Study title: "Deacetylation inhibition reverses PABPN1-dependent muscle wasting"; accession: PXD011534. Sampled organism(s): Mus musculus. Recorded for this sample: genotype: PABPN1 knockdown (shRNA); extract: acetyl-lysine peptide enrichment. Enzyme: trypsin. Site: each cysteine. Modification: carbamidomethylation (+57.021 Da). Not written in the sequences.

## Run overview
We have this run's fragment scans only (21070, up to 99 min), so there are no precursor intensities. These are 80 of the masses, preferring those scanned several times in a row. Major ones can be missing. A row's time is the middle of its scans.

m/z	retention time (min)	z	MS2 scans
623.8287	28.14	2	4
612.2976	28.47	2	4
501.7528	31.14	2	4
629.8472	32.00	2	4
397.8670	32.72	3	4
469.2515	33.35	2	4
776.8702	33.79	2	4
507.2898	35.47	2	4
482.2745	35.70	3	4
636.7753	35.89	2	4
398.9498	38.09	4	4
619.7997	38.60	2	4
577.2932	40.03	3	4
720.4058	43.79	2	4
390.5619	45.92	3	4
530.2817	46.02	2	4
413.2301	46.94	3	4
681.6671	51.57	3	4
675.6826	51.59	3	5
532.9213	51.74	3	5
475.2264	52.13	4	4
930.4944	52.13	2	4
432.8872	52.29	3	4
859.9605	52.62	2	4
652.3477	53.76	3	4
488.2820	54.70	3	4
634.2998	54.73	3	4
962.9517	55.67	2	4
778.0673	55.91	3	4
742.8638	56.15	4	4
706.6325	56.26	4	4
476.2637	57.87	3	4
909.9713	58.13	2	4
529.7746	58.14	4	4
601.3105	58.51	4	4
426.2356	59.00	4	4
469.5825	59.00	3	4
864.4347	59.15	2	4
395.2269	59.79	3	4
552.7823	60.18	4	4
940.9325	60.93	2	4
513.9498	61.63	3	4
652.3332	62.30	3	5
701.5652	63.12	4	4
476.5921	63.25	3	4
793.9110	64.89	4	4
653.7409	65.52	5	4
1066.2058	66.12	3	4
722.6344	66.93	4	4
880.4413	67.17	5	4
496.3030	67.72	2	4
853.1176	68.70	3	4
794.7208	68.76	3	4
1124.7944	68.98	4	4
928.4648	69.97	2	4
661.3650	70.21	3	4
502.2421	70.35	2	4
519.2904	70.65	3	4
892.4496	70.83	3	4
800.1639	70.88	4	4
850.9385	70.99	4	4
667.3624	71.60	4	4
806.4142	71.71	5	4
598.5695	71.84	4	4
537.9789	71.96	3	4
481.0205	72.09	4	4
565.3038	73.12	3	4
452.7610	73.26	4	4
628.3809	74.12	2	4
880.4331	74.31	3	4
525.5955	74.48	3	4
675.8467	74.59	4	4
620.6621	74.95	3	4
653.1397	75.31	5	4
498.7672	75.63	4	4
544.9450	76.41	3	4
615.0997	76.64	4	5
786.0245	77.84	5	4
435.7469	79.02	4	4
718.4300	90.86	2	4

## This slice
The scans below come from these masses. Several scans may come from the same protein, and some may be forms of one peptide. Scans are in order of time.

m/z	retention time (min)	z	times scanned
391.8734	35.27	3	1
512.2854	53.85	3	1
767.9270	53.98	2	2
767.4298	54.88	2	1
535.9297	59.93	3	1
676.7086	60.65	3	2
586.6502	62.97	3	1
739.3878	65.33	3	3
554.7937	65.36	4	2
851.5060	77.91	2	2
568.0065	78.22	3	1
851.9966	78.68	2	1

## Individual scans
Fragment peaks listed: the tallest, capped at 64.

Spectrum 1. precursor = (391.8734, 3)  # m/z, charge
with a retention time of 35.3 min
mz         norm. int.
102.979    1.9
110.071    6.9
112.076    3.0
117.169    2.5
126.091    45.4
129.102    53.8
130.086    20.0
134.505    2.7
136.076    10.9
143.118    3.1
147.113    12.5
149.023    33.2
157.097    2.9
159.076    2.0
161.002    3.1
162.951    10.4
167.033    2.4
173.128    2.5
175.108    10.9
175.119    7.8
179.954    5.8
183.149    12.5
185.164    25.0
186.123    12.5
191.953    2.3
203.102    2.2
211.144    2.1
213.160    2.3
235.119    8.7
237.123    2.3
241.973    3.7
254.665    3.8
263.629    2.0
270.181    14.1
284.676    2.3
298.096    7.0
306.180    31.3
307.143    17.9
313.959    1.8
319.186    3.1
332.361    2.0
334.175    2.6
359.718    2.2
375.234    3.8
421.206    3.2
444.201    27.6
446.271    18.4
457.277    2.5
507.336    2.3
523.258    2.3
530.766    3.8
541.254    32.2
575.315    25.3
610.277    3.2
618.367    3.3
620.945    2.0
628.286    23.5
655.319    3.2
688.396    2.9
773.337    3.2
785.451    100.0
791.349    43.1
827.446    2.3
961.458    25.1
Peak assignments:
110.071,imm(H)
126.091,imm(K(ac)-NH3)
129.102,y1-H2O+
130.086,y1-NH3+
136.076,imm(Y)
143.118,imm(K(ac))
147.113,y1+
185.164,a2+
213.160,b2+
307.143,y2+
421.206,int(K(+42.01)YS)
444.201,y3+
530.766,y8++
541.254,y4+
610.277,y5-H2O+
628.286,y5+
773.337,y6-H2O+
791.349,y6+
961.458,y7+
Proposed peptides:
* IVK(+42.01)YSPHCK, 99%
Source protein: L-lactate dehydrogenase A chain (Ldha, P06151)

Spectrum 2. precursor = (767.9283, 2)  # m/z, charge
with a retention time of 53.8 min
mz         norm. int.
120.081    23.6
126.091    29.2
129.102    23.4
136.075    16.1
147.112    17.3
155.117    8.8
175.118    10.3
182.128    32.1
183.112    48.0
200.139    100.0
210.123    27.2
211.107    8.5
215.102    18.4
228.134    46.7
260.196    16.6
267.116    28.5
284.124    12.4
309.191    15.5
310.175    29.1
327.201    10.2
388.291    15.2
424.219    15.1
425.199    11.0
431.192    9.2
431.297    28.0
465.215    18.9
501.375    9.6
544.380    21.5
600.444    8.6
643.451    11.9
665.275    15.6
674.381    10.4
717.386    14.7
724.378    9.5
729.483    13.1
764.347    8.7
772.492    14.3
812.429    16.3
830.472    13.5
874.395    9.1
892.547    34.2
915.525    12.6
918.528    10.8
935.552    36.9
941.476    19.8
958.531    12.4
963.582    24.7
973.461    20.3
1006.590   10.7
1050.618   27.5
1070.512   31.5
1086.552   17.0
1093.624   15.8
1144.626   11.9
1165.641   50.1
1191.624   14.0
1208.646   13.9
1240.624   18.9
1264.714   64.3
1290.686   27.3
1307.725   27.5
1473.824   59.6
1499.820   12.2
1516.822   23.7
Peak assignments:
129.102,y1-H2O+
136.075,imm(Y)
147.112,y1+
200.139,a2+
210.123,b2-H2O+
211.107,b2-NH3+
215.102,int(VD)
228.134,b2+
260.196,y2+
309.191,b3-H2O+
310.175,b3-NH3+
327.201,b3+
424.219,b4-H2O+
425.199,b4-NH3+
431.297,y3+
544.380,y4+
643.451,y5+
772.492,y6+
874.395,b8-H2O+
918.528,y7-NH3+
935.552,y7+
973.461,b9-H2O+
1006.590,y8+
1086.552,b10-H2O+
1093.624,y9+
1191.624,y10-NH3+
1208.646,y10+
1290.686,y11-NH3+
1307.725,y11+
Proposed peptides:
* QVVDSAYEVIK(+43.01)LK, 90%
Source protein: L-lactate dehydrogenase A chain (Ldha, P06151)

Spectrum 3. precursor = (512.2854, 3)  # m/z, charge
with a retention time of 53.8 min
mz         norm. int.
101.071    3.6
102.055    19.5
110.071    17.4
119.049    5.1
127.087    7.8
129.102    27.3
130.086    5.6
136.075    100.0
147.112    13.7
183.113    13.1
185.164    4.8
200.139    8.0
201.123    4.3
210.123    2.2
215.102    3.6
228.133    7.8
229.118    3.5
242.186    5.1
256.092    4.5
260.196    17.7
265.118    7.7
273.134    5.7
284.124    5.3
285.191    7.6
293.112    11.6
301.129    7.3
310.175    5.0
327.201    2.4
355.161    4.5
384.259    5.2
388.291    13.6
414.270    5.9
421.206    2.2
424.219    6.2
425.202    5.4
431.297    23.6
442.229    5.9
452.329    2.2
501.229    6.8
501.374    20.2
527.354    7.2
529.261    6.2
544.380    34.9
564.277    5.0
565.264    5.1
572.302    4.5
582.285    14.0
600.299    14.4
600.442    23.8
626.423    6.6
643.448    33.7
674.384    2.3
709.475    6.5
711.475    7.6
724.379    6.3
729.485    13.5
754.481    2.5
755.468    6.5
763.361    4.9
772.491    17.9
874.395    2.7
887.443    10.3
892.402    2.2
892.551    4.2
The same neutral mass as scan 2, in a different charge state and at about the same time. Recurring here: scan 2's b2+, b3+, y1+, y2+, y3+, y4+, y5+ and y6+.
Peak assignments:
101.071,a1+
102.055,imm(E)
129.102,y1-H2O+
130.086,y1-NH3+
136.075,imm(Y)
147.112,y1+
200.139,a2+
201.123,int(EV-CO)
210.123,b2-H2O+
215.102,int(VD)
228.133,b2+
229.118,int(EV)
242.186,y2-H2O+
260.196,y2+
265.118,int(YE-CO)
285.191,int(IK(+43.01))
293.112,int(YE)
310.175,b3-NH3+
327.201,b3+
384.259,int(VIK(+43.01))
414.270,y3-NH3+
424.219,b4-H2O+
425.202,b4-NH3+
431.297,y3+
442.229,b4+
527.354,y4-NH3+
529.261,b5+
544.380,y4+
572.302,a6+
582.285,b6-H2O+
600.299,b6+
626.423,y5-NH3+
643.448,y5+
754.481,y6-H2O+
755.468,y6-NH3+
763.361,b7+
772.491,y6+
874.395,b8-H2O+
892.402,b8+
Proposed peptides:
* QVVDSAYEVIK(+43.01)LK, 90%
Source protein: L-lactate dehydrogenase A chain (Ldha, P06151)

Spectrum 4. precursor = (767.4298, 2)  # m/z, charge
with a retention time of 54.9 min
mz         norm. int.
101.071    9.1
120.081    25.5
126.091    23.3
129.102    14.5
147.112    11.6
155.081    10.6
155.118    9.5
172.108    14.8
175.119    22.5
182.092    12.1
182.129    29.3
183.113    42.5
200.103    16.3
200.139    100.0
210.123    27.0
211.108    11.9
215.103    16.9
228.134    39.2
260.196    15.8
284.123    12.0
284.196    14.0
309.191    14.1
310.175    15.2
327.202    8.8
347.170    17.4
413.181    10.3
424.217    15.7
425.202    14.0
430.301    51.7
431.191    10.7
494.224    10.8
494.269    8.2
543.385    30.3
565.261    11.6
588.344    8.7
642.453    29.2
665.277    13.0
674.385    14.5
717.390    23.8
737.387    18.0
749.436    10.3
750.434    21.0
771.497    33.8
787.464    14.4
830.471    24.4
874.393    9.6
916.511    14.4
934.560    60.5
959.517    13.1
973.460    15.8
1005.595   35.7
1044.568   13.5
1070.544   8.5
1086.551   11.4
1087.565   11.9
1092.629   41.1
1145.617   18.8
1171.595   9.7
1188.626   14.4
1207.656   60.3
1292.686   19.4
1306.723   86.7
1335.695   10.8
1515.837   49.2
Against scan 3, this peptide measures about 0.99 Da lighter. Shared peaks include that scan's b2+, b3+, y1+ and y2+. Moved by the same mass: that scan's y3+ to 430.301, y4+ to 543.385, y5+ to 642.453, y6+ to 771.497.
Peak assignments:
101.071,a1+
126.091,imm(K(ac)-NH3)
129.102,y1-H2O+
147.112,y1+
200.139,a2+
210.123,b2-H2O+
211.108,b2-NH3+
215.103,int(VD)
228.134,b2+
260.196,y2+
284.196,int(IK(+42.01))
309.191,b3-H2O+
310.175,b3-NH3+
327.202,b3+
424.217,b4-H2O+
425.202,b4-NH3+
430.301,y3+
543.385,y4+
642.453,y5+
771.497,y6+
874.393,b8-H2O+
934.560,y7+
973.460,b9-H2O+
1005.595,y8+
1086.551,b10-H2O+
1092.629,y9+
1207.656,y10+
1306.723,y11+
Proposed peptides:
* QVVDSAYEVIK(+42.01)LK, 99%
Source protein: L-lactate dehydrogenase A chain (Ldha, P06151)

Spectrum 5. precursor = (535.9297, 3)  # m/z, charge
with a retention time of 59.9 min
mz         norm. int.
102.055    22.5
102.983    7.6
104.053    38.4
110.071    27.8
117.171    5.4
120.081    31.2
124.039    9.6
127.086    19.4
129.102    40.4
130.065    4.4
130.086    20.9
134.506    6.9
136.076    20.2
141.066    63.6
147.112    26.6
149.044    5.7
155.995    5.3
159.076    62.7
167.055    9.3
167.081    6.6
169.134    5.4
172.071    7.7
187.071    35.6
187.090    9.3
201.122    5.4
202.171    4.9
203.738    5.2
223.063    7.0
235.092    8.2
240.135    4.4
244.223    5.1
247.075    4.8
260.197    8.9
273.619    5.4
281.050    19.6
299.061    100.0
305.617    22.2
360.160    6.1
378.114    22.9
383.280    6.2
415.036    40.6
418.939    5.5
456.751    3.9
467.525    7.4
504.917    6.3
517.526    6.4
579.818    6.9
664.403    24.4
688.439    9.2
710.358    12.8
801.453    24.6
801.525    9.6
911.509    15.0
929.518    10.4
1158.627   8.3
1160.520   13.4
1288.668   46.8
Peak assignments:
102.055,imm(E)
104.053,imm(M)
110.071,imm(H)
120.081,imm(F)
129.102,y1-H2O+
130.086,y1-NH3+
147.112,y1+
159.076,a2+
187.071,b2+
260.197,y2+
360.160,int(MDL)
378.114,int(MMD)
456.751,y8-NH3++
664.403,y6+
710.358,y12++
801.453,y7+
911.509,y8-H2O+
929.518,y8+
1288.668,y11+
Proposed peptides:
* GEMMDLQHGSLFLK, 99%
Source protein: L-lactate dehydrogenase A chain (Ldha, P06151)

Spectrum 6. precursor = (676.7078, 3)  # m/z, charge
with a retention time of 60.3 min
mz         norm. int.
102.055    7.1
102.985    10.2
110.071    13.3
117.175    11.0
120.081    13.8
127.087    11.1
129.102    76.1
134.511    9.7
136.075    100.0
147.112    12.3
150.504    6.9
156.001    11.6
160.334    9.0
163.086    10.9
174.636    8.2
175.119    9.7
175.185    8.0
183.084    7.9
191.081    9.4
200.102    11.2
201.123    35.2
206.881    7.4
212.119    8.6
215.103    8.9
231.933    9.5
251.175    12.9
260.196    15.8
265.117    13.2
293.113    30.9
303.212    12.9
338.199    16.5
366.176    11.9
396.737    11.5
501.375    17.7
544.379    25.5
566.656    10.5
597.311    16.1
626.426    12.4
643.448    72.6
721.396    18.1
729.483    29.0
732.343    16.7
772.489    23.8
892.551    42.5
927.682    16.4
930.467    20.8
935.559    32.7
Relative to scan 2, this peptide measures about 493.26 Da heavier. Shared peaks include that scan's y1+, y2+, y4+, y5+, y6+ and y7+. Shifted by that mass: that scan's b2+ to 721.396 (b6+ here).
Peak assignments:
102.055,a1+
110.071,imm(H)
129.102,y1-H2O+
136.075,imm(Y)
147.112,y1+
201.123,a2+
215.103,int(VD)
260.196,y2+
265.117,int(YE-CO)
293.113,int(YE)
366.176,b3+
544.379,y4+
626.426,y5-NH3+
643.448,y5+
721.396,b6+
772.489,y6+
935.559,y7+
Proposed peptides:
* EVHKQVVDSAYEVIK(+43.01)LK, 90%
Source protein: L-lactate dehydrogenase A chain (Ldha, P06151)

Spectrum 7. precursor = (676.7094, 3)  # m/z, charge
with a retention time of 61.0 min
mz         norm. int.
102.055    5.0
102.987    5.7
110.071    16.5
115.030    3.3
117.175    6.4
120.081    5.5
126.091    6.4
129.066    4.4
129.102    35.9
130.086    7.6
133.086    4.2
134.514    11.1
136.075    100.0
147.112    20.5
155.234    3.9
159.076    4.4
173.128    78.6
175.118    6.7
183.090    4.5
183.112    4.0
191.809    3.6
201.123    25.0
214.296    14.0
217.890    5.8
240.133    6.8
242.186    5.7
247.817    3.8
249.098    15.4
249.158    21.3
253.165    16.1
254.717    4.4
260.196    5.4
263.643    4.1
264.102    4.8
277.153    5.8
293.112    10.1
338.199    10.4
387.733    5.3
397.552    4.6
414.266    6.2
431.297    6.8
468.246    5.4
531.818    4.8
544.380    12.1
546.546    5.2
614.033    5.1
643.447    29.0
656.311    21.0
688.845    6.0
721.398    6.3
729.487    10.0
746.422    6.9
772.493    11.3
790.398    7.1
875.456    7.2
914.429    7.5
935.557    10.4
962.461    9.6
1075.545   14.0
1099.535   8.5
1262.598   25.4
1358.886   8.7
Same precursor as scan 6. Shared peaks include scan 6's b6+, y1+, y2+, y4+, y5+, y6+ and y7+.
Peak assignments:
102.055,a1+
110.071,imm(H)
129.102,y1-H2O+
130.086,y1-NH3+
136.075,imm(Y)
147.112,y1+
201.123,a2+
242.186,y2-H2O+
260.196,y2+
414.266,y3-NH3+
431.297,y3+
468.246,b8++
544.380,y4+
643.447,y5+
721.398,b6+
772.493,y6+
935.557,y7+
1075.545,b10-H2O+
Proposed peptides:
* EVHKQVVDSAYEVIK(+43.01)LK, 90%
Source protein: L-lactate dehydrogenase A chain (Ldha, P06151)

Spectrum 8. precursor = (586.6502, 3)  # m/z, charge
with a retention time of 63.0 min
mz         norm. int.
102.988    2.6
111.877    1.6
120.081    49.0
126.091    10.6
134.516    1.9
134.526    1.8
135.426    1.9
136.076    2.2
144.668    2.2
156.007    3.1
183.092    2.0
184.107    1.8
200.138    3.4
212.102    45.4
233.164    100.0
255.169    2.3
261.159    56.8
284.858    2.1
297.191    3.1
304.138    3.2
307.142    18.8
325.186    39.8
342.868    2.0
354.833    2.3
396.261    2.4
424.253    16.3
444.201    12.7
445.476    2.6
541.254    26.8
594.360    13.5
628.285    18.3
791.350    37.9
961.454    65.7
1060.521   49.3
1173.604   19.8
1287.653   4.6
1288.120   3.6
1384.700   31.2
Relative to scan 1, this peptide measures about 584.33 Da heavier. Recurring here: scan 1's y2+, y3+, y4+, y5+, y6+ and y7+.
Peak assignments:
120.081,imm(F)
126.091,imm(K(ac)-NH3)
136.076,imm(Y)
184.107,int(PN-CO)
212.102,int(PN)
233.164,a2+
261.159,b2+
307.142,y2+
325.186,int(IPN)
424.253,int(PNIV)
444.201,y3+
541.254,y4+
594.360,int(PNIVK(+42.01))
628.285,y5+
791.350,y6+
961.454,y7+
1060.521,y8+
1173.604,y9+
1287.653,y10+
1384.700,y11+
Proposed peptides:
* FIIPNIVK(+42.01)YSPHCK, 99%
Source protein: L-lactate dehydrogenase A chain (Ldha, P06151)

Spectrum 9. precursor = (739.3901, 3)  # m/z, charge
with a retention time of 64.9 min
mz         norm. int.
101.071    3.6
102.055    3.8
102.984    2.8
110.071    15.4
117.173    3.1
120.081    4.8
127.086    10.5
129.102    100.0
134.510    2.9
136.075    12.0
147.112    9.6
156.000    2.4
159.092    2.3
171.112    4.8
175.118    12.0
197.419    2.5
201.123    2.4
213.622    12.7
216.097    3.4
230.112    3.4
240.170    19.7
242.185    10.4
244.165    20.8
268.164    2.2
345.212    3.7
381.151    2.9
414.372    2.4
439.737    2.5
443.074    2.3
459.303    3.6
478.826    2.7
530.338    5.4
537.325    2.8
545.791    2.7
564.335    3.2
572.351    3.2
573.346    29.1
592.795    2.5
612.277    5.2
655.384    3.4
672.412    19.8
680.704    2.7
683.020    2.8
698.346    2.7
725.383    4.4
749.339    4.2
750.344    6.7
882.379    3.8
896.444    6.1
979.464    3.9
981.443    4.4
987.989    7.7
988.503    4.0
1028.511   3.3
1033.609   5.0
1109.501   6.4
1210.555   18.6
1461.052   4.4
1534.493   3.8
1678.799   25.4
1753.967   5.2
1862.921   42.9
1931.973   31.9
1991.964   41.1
Peak assignments:
101.071,imm(Q)
102.055,imm(E)
110.071,imm(H)
120.081,imm(F)
129.102,y1-H2O+
147.112,y1+
171.112,b3++
244.165,y2+
345.212,y3+
564.335,y10++
1931.973,y17+
Proposed peptides:
* LK(+42.01)GEMMDLQHGSLFLKTPK picked at isotope +1, 25%
* LKGEMMDLQHGSLFLK(+42.01)TPK picked at isotope +1, 20%
The doubt is over which residue is modified.
Source protein: L-lactate dehydrogenase A chain (Ldha, P06151), if the peptide is right

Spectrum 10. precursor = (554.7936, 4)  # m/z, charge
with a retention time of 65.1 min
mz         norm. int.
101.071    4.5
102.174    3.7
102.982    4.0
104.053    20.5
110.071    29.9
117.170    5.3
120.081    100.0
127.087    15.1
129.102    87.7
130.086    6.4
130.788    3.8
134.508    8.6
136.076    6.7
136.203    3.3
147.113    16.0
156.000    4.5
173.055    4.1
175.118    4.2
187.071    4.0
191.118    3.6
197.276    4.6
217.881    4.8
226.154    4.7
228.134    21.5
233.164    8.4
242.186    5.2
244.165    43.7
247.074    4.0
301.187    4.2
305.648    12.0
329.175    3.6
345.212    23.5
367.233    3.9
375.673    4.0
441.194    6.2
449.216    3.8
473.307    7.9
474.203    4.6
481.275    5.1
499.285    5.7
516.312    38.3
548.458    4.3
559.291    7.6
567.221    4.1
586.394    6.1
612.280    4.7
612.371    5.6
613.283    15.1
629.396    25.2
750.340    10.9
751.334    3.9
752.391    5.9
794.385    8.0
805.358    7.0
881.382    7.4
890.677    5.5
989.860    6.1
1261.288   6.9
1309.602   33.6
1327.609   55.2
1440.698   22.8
Peak assignments:
101.071,imm(Q)
104.053,imm(M)
110.071,imm(H)
120.081,imm(F)
129.102,y1-H2O+
130.086,y1-NH3+
147.113,y1+
187.071,int(GE)
226.154,y2-H2O+
242.186,b2+
244.165,y2+
247.074,int(MD)
345.212,y3+
559.291,b5+
612.280,b11-NH3++
794.385,b14++
805.358,b7+
1309.602,b12-H2O+
1327.609,b12+
1440.698,b13+
Proposed peptides:
* LKGEMMDLQHGSLFLK(+42.01)TPK picked at isotope +1, 98%
Source protein: L-lactate dehydrogenase A chain (Ldha, P06151)

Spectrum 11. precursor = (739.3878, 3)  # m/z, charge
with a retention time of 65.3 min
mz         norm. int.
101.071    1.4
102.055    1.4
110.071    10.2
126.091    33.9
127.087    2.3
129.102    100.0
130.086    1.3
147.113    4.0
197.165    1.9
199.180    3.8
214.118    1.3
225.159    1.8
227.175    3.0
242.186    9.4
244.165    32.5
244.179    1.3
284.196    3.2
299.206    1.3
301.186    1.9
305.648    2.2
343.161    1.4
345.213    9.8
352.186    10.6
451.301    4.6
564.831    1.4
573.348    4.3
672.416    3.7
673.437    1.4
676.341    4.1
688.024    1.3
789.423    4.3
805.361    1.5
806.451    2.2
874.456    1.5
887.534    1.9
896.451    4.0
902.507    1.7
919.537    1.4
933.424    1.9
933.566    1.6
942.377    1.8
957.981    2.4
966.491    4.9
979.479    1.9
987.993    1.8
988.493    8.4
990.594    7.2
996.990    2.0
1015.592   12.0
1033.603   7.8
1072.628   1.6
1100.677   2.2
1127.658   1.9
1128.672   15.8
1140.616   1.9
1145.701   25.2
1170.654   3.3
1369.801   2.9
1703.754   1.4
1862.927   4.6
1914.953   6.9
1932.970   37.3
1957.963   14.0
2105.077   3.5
Peak assignments: no ion series assigned
Proposed peptides: unknown

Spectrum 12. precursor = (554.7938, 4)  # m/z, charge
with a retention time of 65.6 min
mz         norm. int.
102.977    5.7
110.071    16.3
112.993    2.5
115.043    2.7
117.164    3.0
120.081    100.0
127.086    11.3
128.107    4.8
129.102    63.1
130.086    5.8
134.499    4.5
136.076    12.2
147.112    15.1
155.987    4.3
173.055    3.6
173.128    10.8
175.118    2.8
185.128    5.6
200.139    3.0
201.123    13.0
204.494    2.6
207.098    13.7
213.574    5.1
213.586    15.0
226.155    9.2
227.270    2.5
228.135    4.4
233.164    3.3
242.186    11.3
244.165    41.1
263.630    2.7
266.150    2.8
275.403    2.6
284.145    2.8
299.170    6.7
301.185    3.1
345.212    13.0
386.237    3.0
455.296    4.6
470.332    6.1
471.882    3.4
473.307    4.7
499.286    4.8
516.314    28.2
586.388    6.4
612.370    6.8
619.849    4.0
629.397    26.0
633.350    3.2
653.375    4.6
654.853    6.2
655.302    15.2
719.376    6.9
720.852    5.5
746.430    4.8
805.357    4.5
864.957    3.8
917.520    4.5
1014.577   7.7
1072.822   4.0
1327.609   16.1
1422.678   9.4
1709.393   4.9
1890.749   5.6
Peak assignments:
110.071,imm(H)
120.081,imm(F)
129.102,y1-H2O+
130.086,y1-NH3+
147.112,y1+
226.155,y2-H2O+
242.186,b2+
244.165,y2+
345.212,y3+
655.302,b12-H2O++
720.852,b13++
805.357,b7+
1327.609,b12+
1422.678,b13-H2O+
Proposed peptides:
* LKGEMMDLQHGSLFLK(+42.01)TPK picked at isotope +1, 80%
* LK(+42.01)GEMMDLQHGSLFLKTPK picked at isotope +1, 5%
The doubt is over which residue is modified.
Source protein: L-lactate dehydrogenase A chain (Ldha, P06151)

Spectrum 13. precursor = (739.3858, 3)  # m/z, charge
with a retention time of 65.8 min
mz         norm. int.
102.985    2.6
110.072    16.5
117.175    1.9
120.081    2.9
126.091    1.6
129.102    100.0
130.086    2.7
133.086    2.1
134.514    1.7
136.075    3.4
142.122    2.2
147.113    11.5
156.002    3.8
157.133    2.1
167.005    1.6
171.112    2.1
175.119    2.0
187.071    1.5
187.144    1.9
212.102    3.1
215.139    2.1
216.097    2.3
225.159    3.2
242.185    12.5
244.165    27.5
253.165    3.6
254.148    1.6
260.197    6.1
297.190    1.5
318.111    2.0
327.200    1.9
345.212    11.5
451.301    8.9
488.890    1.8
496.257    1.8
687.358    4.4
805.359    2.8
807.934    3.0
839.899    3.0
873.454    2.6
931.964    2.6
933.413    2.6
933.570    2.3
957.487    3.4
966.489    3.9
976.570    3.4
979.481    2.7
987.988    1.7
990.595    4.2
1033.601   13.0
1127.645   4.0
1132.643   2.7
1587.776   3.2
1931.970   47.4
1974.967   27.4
Peak assignments:
110.072,imm(H)
120.081,imm(F)
126.091,imm(K(ac)-NH3)
129.102,y1-H2O+
130.086,y1-NH3+
147.113,y1+
171.112,b3++
244.165,y2+
318.111,int(GEM)
327.200,y3-H2O+
345.212,y3+
807.934,y14++
873.454,y15++
933.570,y8+
957.487,y17-H2O++
966.489,y17++
990.595,y9+
1127.645,y10+
1931.970,y17+
Proposed peptides:
* LK(+42.01)GEMMDLQHGSLFLKTPK picked at isotope +1, 90%
Source protein: L-lactate dehydrogenase A chain (Ldha, P06151)

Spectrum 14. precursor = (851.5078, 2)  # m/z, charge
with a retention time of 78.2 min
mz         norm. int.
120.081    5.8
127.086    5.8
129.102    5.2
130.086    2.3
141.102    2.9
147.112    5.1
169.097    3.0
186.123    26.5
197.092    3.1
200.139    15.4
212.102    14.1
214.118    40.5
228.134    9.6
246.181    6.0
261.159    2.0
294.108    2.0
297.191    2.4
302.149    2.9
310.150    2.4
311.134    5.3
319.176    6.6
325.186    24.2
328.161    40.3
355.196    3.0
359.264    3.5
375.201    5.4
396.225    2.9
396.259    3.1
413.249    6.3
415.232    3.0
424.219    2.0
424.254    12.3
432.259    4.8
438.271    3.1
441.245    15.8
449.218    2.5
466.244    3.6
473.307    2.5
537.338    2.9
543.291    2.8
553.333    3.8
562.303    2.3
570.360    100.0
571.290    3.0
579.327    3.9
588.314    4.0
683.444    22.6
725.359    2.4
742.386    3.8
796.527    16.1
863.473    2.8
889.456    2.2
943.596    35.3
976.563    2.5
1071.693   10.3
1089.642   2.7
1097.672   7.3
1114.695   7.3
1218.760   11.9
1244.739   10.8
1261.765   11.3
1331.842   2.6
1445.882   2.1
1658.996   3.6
Peak assignments:
120.081,imm(F)
129.102,y1-H2O+
130.086,y1-NH3+
147.112,y1+
186.123,a2+
197.092,b2-NH3+
200.139,int(NI-CO)
212.102,int(PN)
214.118,b2+
228.134,int(NI)
246.181,y2+
261.159,int(IF)
310.150,b3-H2O+
311.134,b3-NH3+
319.176,int(FK(+43.01))
325.186,int(IPN)
328.161,b3+
359.264,y3+
375.201,int(NIF)
413.249,a4+
424.219,b4-NH3+
424.254,int(PNIV)
432.259,int(IFK(+43.01))
438.271,int(IIPN)
441.245,b4+
466.244,int(FK(+43.01)F)
473.307,y4+
553.333,y5-NH3+
570.360,y5+
571.290,b5-NH3+
579.327,int(IFK(+43.01)F)
588.314,b5+
683.444,y6+
742.386,b6-NH3+
796.527,y7+
889.456,b7-NH3+
943.596,y8+
1097.672,y9-NH3+
1114.695,y9+
1244.739,y10-NH3+
1261.765,y10+
Proposed peptides:
* NVNIFK(+43.01)FIIPNIVK, 90%
Source protein: L-lactate dehydrogenase A chain (Ldha, P06151)

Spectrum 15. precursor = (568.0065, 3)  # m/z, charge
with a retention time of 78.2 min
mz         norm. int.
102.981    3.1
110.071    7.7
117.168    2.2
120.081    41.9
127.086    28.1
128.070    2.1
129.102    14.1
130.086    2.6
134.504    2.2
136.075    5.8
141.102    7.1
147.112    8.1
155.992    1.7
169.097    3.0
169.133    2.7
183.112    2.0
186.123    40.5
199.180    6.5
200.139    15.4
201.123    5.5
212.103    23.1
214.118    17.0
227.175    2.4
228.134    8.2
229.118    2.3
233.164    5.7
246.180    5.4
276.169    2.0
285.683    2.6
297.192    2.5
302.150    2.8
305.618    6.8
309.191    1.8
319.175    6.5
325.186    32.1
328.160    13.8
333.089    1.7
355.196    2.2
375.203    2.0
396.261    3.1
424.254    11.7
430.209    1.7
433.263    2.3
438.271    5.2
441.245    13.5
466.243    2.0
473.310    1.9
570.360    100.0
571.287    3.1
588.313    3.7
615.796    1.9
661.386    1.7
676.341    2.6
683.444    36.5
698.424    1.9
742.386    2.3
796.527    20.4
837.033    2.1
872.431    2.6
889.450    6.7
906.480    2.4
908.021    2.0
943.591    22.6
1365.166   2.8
Peak assignments:
120.081,imm(F)
129.102,y1-H2O+
130.086,y1-NH3+
147.112,y1+
186.123,a2+
199.180,int(II-CO)
200.139,int(NI-CO)
212.103,int(PN)
214.118,b2+
227.175,int(II)
228.134,int(NI)
246.180,y2+
285.683,y5++
325.186,int(IPN)
328.160,b3+
375.203,int(NIF)
424.254,int(PNIV)
438.271,int(IIPN)
441.245,b4+
473.310,y4+
570.360,y5+
571.287,b5-NH3+
588.313,b5+
683.444,y6+
796.527,y7+
943.591,y8+
Proposed peptides:
* NVNIFK(+42.01)FIIPNIVK picked at isotope +1, 99%
Source protein: L-lactate dehydrogenase A chain (Ldha, P06151)

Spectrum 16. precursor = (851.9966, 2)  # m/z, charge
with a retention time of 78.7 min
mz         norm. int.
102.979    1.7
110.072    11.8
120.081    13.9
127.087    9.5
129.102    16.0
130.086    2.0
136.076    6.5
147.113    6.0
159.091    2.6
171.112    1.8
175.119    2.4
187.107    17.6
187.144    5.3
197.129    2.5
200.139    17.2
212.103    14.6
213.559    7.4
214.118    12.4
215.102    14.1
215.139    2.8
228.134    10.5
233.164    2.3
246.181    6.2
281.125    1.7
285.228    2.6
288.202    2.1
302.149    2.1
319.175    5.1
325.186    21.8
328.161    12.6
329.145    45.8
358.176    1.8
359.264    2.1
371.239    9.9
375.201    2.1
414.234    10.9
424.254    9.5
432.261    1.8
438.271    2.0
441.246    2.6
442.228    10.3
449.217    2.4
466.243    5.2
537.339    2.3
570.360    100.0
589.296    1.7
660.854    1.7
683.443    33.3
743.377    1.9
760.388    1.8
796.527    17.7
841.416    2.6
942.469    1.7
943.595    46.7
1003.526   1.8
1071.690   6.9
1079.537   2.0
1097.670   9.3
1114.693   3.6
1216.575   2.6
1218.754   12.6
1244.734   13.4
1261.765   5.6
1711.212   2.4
Peak assignments:
120.081,imm(F)
129.102,y1-H2O+
130.086,y1-NH3+
147.113,y1+
187.107,a2+
215.102,b2+
246.181,y2+
329.145,b3+
359.264,y3+
375.201,int(NIF)
414.234,a4+
442.228,b4+
589.296,b5+
1114.693,y9+
1244.734,y10-NH3+
Proposed peptides:
* N(+0.98)VNIFK(+42.01)FIIPDIVK, 40%
* NVN(+0.98)IFK(+42.01)FIIPDIVK, 30%
Source protein: L-lactate dehydrogenase A chain (Ldha, P06151) (or a close relative), if the peptide is right

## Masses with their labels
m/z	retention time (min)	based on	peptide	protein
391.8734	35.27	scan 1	IVK(+42.01)YSPHCK	Ldha
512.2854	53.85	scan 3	QVVDSAYEVIK(+43.01)LK	Ldha
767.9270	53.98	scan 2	QVVDSAYEVIK(+43.01)LK	Ldha
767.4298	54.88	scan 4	QVVDSAYEVIK(+42.01)LK	Ldha
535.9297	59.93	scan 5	GEMMDLQHGSLFLK	Ldha
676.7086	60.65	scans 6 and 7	EVHKQVVDSAYEVIK(+43.01)LK	Ldha
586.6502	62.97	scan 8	FIIPNIVK(+42.01)YSPHCK	Ldha
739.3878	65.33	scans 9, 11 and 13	LK(+42.01)GEMMDLQHGSLFLKTPK picked at isotope +1	Ldha
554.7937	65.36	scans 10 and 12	LKGEMMDLQHGSLFLK(+42.01)TPK picked at isotope +1	Ldha
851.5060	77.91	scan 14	NVNIFK(+43.01)FIIPNIVK	Ldha
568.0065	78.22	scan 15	NVNIFK(+42.01)FIIPNIVK picked at isotope +1	Ldha
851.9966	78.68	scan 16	N(+0.98)VNIFK(+42.01)FIIPDIVK (only a guess)	Ldha (or a close relative), if the peptide is right

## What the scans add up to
- Scans 1, 2, 3, 4, 5, 6, 7, 8, 10, 12, 13, 14 and 15: 7 peptides of L-lactate dehydrogenase A chain (Ldha, P06151). These scans cover residues 58-76, 113-132 and 229-245 of its 332 residues. Scans 9 and 16 may belong here too.